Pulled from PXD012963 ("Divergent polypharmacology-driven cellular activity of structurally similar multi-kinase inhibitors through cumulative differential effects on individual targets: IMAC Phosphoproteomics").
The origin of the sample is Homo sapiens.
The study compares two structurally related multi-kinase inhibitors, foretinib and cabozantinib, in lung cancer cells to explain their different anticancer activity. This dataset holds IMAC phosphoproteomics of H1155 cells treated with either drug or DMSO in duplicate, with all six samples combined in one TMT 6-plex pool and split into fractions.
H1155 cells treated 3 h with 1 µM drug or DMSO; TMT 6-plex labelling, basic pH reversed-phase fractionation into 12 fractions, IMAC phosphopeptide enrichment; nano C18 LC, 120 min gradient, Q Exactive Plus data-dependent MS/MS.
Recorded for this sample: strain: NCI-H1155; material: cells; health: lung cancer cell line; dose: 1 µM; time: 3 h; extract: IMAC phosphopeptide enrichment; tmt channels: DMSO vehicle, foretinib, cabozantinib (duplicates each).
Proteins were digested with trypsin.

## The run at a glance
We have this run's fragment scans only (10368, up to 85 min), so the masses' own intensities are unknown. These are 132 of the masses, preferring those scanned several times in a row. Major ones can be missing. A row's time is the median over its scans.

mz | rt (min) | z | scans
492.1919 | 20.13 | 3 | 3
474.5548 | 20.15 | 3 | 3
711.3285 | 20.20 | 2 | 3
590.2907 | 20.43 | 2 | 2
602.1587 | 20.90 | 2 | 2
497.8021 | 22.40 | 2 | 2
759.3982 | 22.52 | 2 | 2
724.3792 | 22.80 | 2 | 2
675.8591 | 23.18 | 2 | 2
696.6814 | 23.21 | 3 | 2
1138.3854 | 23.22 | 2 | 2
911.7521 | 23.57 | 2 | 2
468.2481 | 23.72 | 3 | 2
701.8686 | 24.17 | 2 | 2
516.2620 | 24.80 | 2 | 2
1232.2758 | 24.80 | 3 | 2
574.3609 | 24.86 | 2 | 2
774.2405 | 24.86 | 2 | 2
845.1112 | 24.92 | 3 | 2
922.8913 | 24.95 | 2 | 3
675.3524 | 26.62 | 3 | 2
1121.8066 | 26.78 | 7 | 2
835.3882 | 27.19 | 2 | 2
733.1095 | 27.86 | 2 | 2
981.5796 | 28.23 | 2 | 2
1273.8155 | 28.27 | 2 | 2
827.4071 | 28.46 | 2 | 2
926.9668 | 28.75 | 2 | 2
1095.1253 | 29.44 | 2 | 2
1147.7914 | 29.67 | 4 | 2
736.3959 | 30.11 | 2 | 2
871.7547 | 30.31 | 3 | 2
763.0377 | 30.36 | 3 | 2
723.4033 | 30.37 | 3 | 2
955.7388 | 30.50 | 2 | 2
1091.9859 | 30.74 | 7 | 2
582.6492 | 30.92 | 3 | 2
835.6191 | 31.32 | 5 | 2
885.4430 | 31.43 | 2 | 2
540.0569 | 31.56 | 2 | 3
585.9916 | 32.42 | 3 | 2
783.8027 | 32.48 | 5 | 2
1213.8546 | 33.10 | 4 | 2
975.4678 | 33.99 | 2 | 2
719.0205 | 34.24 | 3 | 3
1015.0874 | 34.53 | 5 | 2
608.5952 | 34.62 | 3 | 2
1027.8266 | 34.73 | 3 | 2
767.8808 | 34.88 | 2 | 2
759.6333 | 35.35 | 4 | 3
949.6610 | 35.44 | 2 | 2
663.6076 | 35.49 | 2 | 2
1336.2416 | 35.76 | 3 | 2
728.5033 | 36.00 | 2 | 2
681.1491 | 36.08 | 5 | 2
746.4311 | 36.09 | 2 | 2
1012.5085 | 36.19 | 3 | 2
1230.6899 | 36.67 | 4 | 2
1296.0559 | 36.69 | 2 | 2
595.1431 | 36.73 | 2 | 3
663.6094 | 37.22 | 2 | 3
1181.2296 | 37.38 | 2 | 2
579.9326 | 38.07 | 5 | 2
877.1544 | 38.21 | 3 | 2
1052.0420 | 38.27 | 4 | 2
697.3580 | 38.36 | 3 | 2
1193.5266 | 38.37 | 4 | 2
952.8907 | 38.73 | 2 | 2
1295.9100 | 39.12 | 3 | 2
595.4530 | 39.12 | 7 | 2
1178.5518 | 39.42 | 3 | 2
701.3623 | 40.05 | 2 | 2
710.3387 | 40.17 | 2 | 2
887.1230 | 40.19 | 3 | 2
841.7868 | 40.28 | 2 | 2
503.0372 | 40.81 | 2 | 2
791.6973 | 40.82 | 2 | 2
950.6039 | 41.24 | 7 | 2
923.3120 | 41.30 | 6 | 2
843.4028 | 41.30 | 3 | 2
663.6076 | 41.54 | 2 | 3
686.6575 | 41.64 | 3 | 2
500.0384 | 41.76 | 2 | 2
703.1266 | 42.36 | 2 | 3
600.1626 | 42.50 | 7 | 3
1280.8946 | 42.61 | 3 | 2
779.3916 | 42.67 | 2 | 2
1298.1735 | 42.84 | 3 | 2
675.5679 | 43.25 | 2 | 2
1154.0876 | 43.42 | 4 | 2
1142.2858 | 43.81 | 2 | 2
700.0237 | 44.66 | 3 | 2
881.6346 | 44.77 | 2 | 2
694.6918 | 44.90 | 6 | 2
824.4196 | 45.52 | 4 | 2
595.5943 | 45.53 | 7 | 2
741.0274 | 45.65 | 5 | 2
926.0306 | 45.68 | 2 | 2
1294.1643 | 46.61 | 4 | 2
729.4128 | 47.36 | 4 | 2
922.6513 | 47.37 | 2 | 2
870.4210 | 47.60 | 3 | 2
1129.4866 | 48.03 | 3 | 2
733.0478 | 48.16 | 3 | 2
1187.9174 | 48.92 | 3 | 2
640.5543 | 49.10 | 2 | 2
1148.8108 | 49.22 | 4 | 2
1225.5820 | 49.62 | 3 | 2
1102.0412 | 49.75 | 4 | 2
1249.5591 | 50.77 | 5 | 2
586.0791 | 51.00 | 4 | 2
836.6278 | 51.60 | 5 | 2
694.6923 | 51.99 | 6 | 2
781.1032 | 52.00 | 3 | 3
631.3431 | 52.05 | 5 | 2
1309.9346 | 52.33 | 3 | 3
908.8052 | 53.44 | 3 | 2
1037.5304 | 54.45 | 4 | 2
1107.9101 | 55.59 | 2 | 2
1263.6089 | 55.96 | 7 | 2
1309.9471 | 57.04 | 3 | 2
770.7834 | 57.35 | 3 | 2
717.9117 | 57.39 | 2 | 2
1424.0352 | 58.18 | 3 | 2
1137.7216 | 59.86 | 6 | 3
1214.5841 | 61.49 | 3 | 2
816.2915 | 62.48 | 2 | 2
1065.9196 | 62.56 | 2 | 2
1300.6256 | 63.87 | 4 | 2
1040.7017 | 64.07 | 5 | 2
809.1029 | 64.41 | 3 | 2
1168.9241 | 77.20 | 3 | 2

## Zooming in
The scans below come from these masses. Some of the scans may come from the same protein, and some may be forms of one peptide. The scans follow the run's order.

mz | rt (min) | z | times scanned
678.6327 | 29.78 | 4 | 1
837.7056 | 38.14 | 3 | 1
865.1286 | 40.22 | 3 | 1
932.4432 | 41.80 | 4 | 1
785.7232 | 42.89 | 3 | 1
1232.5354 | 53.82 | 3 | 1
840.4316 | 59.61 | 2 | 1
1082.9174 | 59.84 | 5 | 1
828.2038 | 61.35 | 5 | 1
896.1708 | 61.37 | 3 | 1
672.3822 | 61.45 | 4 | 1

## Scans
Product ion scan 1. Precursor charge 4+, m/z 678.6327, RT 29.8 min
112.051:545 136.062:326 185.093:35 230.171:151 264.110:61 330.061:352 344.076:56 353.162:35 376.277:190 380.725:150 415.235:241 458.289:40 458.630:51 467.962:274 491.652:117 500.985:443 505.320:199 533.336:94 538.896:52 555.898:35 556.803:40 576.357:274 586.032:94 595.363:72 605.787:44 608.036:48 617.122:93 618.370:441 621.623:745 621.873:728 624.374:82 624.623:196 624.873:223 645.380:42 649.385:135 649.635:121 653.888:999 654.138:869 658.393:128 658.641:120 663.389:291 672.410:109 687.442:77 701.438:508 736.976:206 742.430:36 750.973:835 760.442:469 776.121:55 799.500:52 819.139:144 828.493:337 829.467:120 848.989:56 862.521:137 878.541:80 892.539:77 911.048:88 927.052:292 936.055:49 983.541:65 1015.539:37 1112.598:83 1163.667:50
Proposed sequence: [+229.1629]-K[+229.1629]QAEK[+229.1629]EVPWS[+79.9663]PSAEK[+229.1629] isolated at M+1 (near certain)
From: Protein PRRC2B (PRRC2B, Q5JSZ5)
Ions assigned: internal PS 185.093, intact tag 230.171, y1 376.277, y5++ 380.725, y6-H3PO4++ 415.235, b4++ 458.289, b6+++ 467.962, b7+++ 500.985, y2 505.320, b8+++ 533.336, y8-H3PO4++ 556.803, y3 576.357, b9+++ 595.363, y8++ 605.787, y4-H2O 645.380, prec-H3PO4++++ 653.888, prec-H3PO4++++ isotope 654.138, y4 663.389, b6++ 701.438, y5-H2O 742.430, b7++ 750.973, y5 760.442, b8++ 799.500, y6-H3PO4 829.467, b9++ 892.539, b10-H3PO4++ 927.052, y7-H3PO4 1015.539, y8-H3PO4 1112.598

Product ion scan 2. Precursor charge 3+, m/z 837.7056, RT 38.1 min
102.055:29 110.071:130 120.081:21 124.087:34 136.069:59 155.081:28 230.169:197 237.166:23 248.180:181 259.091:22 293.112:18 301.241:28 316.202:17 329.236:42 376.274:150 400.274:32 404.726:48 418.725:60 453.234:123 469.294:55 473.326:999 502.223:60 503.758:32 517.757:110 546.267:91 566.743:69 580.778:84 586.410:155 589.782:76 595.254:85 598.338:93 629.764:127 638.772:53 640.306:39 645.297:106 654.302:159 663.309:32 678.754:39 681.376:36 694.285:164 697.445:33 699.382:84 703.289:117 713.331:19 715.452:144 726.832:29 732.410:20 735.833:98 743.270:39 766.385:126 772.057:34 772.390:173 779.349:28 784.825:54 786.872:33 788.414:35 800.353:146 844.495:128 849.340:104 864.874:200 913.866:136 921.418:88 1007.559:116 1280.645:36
Proposed sequence: [+229.1629]-VAS[+79.9663]ETHS[+79.9663]EGSEYEELPK[+229.1629] isolated at M+1 (near certain)
From: Protein PRRC2B (PRRC2B, Q5JSZ5)
Ions assigned: Imm-E 102.055, Imm-H 110.071, intact tag 230.169, y2++ 237.166, internal EE 259.091, internal EY 293.112, a1 301.241, b1 329.236, y1 376.274, b2 400.274, b6-H3PO4++ 418.725, b3-H3PO4 469.294, y2 473.326, b7-H3PO4++ 502.223, b8-H3PO4++ 566.743, y3 586.410, b9-H3PO4++ 595.254, b4-H3PO4 598.338, b10-H3PO4++ 638.772, b10-H2O++ 678.754, y4-H2O 697.445, b5-H3PO4 699.382, b11-H3PO4++ 703.289, y4 715.452, b11-H2O++ 743.270, b5-H2O 779.349, b12-H3PO4++ 784.825, y5 844.495, b13-H3PO4++ 849.340, b14-H3PO4++ 913.866, y6 1007.559, y9 1280.645

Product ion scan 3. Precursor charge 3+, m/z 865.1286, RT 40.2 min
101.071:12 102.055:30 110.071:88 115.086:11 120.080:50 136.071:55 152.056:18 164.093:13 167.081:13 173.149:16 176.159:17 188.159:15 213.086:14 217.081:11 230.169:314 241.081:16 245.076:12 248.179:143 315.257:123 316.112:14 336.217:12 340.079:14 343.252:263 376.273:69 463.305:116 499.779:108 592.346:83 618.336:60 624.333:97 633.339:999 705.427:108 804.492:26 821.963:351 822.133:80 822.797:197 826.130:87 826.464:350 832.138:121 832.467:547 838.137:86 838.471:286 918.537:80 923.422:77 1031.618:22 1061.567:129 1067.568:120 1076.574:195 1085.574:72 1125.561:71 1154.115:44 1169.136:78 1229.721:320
Proposed sequence: [+229.1629]-LPNNSSRPST[+79.9663]PTINVLESK[+229.1629] isolated at M+1 (likely) or [+229.1629]-LPNNSSRPS[+79.9663]TPTINVLESK[+229.1629] isolated at M+1 (long shot)
From: Histone-lysine N-methyltransferase EZH2 (EZH2, Q15910)
Ions assigned for the leading candidate: Imm-E 102.055, internal ES 217.081, intact tag 230.169, a1 315.257, b1 343.252, y1 376.273, y2 463.305, b7++ 499.779, y3 592.346, b10-H3PO4++ 633.339, y4 705.427, y5 804.492, prec-H3PO4+++ 832.138, prec-H3PO4+++ isotope 832.467, y6 918.537, y7 1031.618, y18-H3PO4++ 1076.574, y18++ 1125.561, y9 1229.721

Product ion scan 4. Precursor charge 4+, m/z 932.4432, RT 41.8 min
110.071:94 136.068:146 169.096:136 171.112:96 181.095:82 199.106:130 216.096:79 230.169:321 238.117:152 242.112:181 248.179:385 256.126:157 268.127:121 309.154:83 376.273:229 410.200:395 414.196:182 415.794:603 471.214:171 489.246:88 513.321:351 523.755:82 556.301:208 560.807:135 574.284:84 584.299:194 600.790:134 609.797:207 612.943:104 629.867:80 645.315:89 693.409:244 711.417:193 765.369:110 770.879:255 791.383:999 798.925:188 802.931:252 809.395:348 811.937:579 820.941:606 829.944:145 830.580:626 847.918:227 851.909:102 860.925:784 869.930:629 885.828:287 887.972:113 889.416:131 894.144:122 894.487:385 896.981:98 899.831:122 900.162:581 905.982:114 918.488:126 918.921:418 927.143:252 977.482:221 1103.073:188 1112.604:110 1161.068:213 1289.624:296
Proposed sequence: [+229.1629]-TLS[+79.9663]PTPASATAPTSQGIPTS[+79.9663]DEES[+79.9663]TPK[+229.1629]K[+229.1629] (toss-up) or [+229.1629]-TLS[+79.9663]PTPAS[+79.9663]ATAPTSQGIPTSDEES[+79.9663]TPK[+229.1629]K[+229.1629] (long shot) or [+229.1629]-TLS[+79.9663]PTPASAT[+79.9663]APTSQGIPTSDEES[+79.9663]TPK[+229.1629]K[+229.1629] (long shot)
From: Inner centromere protein (INCENP, Q9NQS7), if the peptide is right
Ions assigned for the leading candidate: intact tag 230.169, internal PAS-H2O 238.117, internal PAS 256.126, y1 376.273, internal PTSQ 414.196, y3++ 415.794, internal PTSQG 471.214, b3-H3PO4 513.321, internal PTSQGI 584.299, y11+++ 612.943, y7-H3PO4++ 629.867, b5-H3PO4 711.417, y9-H3PO4++ 770.879, b5-H2O 791.383, b5 809.395, y3 830.580, y11-H3PO4++ 869.930, y11++ 918.921, b7 977.482, b11-H2O 1289.624

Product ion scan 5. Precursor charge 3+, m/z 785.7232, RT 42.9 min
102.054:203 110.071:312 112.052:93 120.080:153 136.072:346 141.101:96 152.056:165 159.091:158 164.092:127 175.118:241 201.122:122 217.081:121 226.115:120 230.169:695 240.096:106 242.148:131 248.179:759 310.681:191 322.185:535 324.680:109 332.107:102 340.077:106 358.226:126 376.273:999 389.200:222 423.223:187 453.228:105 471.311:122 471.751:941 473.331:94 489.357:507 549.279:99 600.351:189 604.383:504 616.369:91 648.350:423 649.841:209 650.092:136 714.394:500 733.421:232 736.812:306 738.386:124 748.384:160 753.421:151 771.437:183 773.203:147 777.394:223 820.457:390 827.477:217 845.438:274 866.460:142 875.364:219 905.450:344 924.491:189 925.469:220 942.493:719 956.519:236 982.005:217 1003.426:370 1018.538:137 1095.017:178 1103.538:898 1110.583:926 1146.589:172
Proposed sequence: [+229.1629]-SYS[+79.9663]VEQLQPAPPGLTSQSR isolated at M+1 (toss-up) or [+229.1629]-S[+79.9663]YSVEQLQPAPPGLTSQSR isolated at M+1 (toss-up)
From: Uncharacterized protein KIAA1614 (KIAA1614, Q5VZ46)
Ions assigned for the leading candidate: Imm-E 102.054, y1 175.118, intact tag 230.169, y8++ 423.223, y9++ 471.751, b3-H3PO4 549.279, b4-H3PO4 648.350, y7 748.384, b5-H3PO4 777.394, y8 845.438, b5 875.364, b6-H3PO4 905.450, y9-H2O 924.491, y9-NH3 925.469, y9 942.493, b6 1003.426, b7-H3PO4 1018.538, y11 1110.583, b8-H3PO4 1146.589

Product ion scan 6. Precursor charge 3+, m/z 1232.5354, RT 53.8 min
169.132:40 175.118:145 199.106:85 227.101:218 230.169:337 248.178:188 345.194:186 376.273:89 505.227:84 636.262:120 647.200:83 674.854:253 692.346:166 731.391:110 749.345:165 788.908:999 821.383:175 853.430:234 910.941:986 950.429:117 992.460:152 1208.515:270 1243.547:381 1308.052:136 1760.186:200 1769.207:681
Proposed sequence: [+229.1629]-DC[+57.0215]MLANGK[+229.1629]LDEDYEEEDEEEESLMWR isolated at M+2 (near certain)
From: Endoribonuclease Dicer (DICER1, Q9UPY3)
Ions assigned: y1 175.118, intact tag 230.169, b1 345.194, b2 505.227, b3 636.262, b8++ 674.854, y5 692.346, b9++ 731.391, b4 749.345, b10++ 788.908, y6 821.383, b11++ 853.430, b12++ 910.941, y7 950.429, y9 1208.515, b17++ 1243.547

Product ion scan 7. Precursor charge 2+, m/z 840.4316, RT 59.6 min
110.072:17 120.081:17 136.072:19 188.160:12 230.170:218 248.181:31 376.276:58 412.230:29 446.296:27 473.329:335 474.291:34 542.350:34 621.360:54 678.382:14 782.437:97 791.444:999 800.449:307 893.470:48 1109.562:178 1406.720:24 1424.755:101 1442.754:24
Proposed sequence: [+229.1629]-PFFGNTFS[+79.9663]PK[+229.1629] (near certain)
From: Protein chibby homolog 1 (CBY1, Q9Y3M2)
Ions assigned: Imm-F 120.081, intact tag 230.170, y1 376.276, a2 446.296, y2 473.329, b2 474.291, y3-H3PO4 542.350, b3 621.360, b4 678.382, prec-H3PO4++ 791.444, b6 893.470, b8-H3PO4 1109.562

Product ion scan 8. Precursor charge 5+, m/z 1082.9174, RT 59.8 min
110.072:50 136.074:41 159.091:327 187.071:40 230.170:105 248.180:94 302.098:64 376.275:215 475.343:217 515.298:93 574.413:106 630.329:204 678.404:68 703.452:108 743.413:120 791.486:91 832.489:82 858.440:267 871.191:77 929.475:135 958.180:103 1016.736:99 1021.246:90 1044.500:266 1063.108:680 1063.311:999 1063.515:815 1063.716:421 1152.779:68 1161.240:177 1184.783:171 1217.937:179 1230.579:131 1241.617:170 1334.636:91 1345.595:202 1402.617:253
Proposed sequence: [+229.1629]-GLDDLDADADDGWAGLHEEVDYS[+79.9663]EK[+229.1629]LK[+229.1629]FSDDEEEEEVVK[+229.1629] isolated at M+2 (toss-up) or [+229.1629]-GLDDLDADADDGWAGLHEEVDYSEK[+229.1629]LK[+229.1629]FS[+79.9663]DDEEEEEVVK[+229.1629] isolated at M+2 (long shot) or [+229.1629]-GLDDLDADADDGWAGLHEEVDY[+79.9663]SEK[+229.1629]LK[+229.1629]FSDDEEEEEVVK[+229.1629] isolated at M+2 (long shot)
From: Protein PRRC2B (PRRC2B, Q5JSZ5)
Ions assigned for the leading candidate: Imm-H 110.072, Imm-Y 136.074, Imm-W 159.091, intact tag 230.170, internal DAD 302.098, y1 376.275, y2 475.343, b3 515.298, y3 574.413, b4 630.329, y4 703.452, b5 743.413, y5 832.489, b6 858.440, b7 929.475, b8 1044.500, b10 1230.579, y9 1334.636, b11 1345.595, b12 1402.617

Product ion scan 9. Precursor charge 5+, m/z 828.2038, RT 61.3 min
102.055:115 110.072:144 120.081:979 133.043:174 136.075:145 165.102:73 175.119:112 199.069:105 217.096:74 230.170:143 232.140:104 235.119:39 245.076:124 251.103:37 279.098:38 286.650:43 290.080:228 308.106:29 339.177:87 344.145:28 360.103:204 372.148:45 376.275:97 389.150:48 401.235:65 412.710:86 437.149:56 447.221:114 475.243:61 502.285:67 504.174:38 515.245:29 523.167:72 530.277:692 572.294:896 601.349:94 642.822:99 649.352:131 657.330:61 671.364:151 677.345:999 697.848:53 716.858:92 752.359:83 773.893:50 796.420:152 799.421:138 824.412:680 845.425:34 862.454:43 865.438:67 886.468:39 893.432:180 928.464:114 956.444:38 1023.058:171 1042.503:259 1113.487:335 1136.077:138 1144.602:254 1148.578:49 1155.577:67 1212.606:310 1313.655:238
Proposed sequence: [+229.1629]-GNEFFC[+57.0215]EVDEDYIQDK[+229.1629]FNLTGLNEQVPHYR isolated at M+2 (near certain)
From: Casein kinase II subunit beta (CSNK2B, P67870)
Ions assigned: Imm-E 102.055, Imm-H 110.072, Imm-F 120.081, Imm-C(cam) 133.043, Imm-Y 136.075, y1 175.119, intact tag 230.170, internal PH 235.119, internal DE 245.076, internal DY-CO 251.103, internal DY 279.098, y4++ 286.650, internal C[+57.0215]E 290.080, internal FC[+57.0215] 308.106, internal EVD 344.145, internal DED 360.103, internal NEQ 372.148, internal C[+57.0215]EV 389.150, b2 401.235, internal FC[+57.0215]E 437.149, y3 475.243, a3 502.285, internal C[+57.0215]EVD 504.174, internal DEDY 523.167, b3 530.277, y4 572.294, internal QDK[+229.1629] 601.349, a4 649.352, y11++ 657.330, y5 671.364, b4 677.345, a5 796.420, y6 799.421, b5 824.412, y7 928.464, y15++ 1023.058, y8 1042.503, b7 1113.487, y17++ 1144.602, y10 1212.606, y11 1313.655

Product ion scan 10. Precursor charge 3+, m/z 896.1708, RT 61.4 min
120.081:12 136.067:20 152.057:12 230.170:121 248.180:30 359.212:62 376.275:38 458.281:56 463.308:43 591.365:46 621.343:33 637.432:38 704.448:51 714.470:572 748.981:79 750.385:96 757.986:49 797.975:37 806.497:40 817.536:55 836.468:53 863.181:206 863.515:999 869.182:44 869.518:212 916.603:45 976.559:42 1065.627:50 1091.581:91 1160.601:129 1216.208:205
Proposed sequence: [+229.1629]-EVYELLDS[+79.9663]PGK[+229.1629]VLLQSK[+229.1629] isolated at M+1 (near certain)
From: Bifunctional phosphoribosylaminoimidazole carboxylase/phosphoribosylaminoimidazole succinocarboxamide synthetase (PAICS, P22234)
Ions assigned: intact tag 230.170, b1 359.212, y1 376.275, b2 458.281, y2 463.308, y3 591.365, b3 621.343, y7++ 637.432, y4 704.448, y9++ 714.470, y10-H3PO4++ 748.981, b4 750.385, y10++ 797.975, y11-H3PO4++ 806.497, y5 817.536, b11-H3PO4++ 836.468, prec-H3PO4+++ 863.181, prec-H3PO4+++ isotope 863.515, y6 916.603, b6 976.559, y15-H3PO4++ 1065.627, b7 1091.581, b8-H3PO4 1160.601

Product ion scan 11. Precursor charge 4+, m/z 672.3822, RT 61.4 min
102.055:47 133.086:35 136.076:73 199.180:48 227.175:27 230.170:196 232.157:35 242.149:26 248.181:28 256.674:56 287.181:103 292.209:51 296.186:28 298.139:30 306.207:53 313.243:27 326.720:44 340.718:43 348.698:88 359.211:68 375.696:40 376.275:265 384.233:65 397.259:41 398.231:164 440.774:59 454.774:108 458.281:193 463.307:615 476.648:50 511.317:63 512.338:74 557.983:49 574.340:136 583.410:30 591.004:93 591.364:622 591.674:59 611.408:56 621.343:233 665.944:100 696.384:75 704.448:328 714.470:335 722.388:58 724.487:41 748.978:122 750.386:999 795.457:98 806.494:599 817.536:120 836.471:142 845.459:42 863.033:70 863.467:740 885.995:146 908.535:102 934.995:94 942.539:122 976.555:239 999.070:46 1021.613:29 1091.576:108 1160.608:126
Proposed sequence: [+229.1629]-EVYELLDS[+79.9663]PGK[+229.1629]VLLQSK[+229.1629] isolated at M+1 (near certain)
From: Bifunctional phosphoribosylaminoimidazole carboxylase/phosphoribosylaminoimidazole succinocarboxamide synthetase (PAICS, P22234)
Ions assigned: Imm-E 102.055, Imm-Y 136.076, internal LL-CO 199.180, internal LL 227.175, intact tag 230.170, y2++ 232.157, internal LQ 242.149, y3-H2O++ 287.181, y3++ 296.186, b1 359.211, y1 376.275, b2 458.281, y2 463.307, y9+++ 476.648, internal PGK[+229.1629] 512.338, y3-NH3 574.340, y3 591.364, internal PGK[+229.1629]V 611.408, b3 621.343, y8++ 665.944, y4 704.448, y9++ 714.470, a4 722.388, internal PGK[+229.1629]VL 724.487, y10-H3PO4++ 748.978, b4 750.386, y11-H3PO4++ 806.494, y5 817.536, b11-H3PO4++ 836.471, b5-H2O 845.459, y12-H3PO4++ 863.033, b5 863.467, b12-H3PO4++ 885.995, b12++ 934.995, b13-H3PO4++ 942.539, b6 976.555, b7 1091.576, b8-H3PO4 1160.608

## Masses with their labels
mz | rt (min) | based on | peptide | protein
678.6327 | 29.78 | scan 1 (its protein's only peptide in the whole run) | [+229.1629]-K[+229.1629]QAEK[+229.1629]EVPWS[+79.9663]PSAEK[+229.1629] isolated at M+1 | PRRC2B (rests on one peptide)
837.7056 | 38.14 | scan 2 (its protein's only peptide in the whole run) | [+229.1629]-VAS[+79.9663]ETHS[+79.9663]EGSEYEELPK[+229.1629] isolated at M+1 | PRRC2B (rests on one peptide)
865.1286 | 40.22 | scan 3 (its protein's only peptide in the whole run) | [+229.1629]-LPNNSSRPST[+79.9663]PTINVLESK[+229.1629] isolated at M+1 (site uncertain) | EZH2 (rests on one peptide)
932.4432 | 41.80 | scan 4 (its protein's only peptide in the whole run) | [+229.1629]-TLS[+79.9663]PTPASATAPTSQGIPTS[+79.9663]DEES[+79.9663]TPK[+229.1629]K[+229.1629] (only a guess) | INCENP, if the peptide is right (rests on one peptide)
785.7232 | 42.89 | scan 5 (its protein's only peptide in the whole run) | [+229.1629]-SYS[+79.9663]VEQLQPAPPGLTSQSR isolated at M+1 (site uncertain) | KIAA1614 (rests on one peptide)
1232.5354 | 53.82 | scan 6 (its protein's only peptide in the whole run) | [+229.1629]-DC[+57.0215]MLANGK[+229.1629]LDEDYEEEDEEEESLMWR isolated at M+2 | DICER1 (rests on one peptide)
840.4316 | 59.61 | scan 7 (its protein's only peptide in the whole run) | [+229.1629]-PFFGNTFS[+79.9663]PK[+229.1629] | CBY1 (rests on one peptide)
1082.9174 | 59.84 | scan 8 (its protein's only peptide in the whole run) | [+229.1629]-GLDDLDADADDGWAGLHEEVDYS[+79.9663]EK[+229.1629]LK[+229.1629]FSDDEEEEEVVK[+229.1629] isolated at M+2 (site uncertain) | PRRC2B (rests on one peptide)
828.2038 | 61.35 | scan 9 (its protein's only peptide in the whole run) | [+229.1629]-GNEFFC[+57.0215]EVDEDYIQDK[+229.1629]FNLTGLNEQVPHYR isolated at M+2 | CSNK2B (rests on one peptide)
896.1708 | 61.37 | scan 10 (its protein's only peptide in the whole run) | [+229.1629]-EVYELLDS[+79.9663]PGK[+229.1629]VLLQSK[+229.1629] isolated at M+1 | PAICS (rests on one peptide)
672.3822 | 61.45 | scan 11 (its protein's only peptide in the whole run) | [+229.1629]-EVYELLDS[+79.9663]PGK[+229.1629]VLLQSK[+229.1629] isolated at M+1 | PAICS (rests on one peptide)

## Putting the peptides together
- Scans 1, 2 and 8: 3 peptides of Protein PRRC2B (PRRC2B, Q5JSZ5). These scans cover residues 360-398, 547-561 and 1130-1146 of its 2229 residues.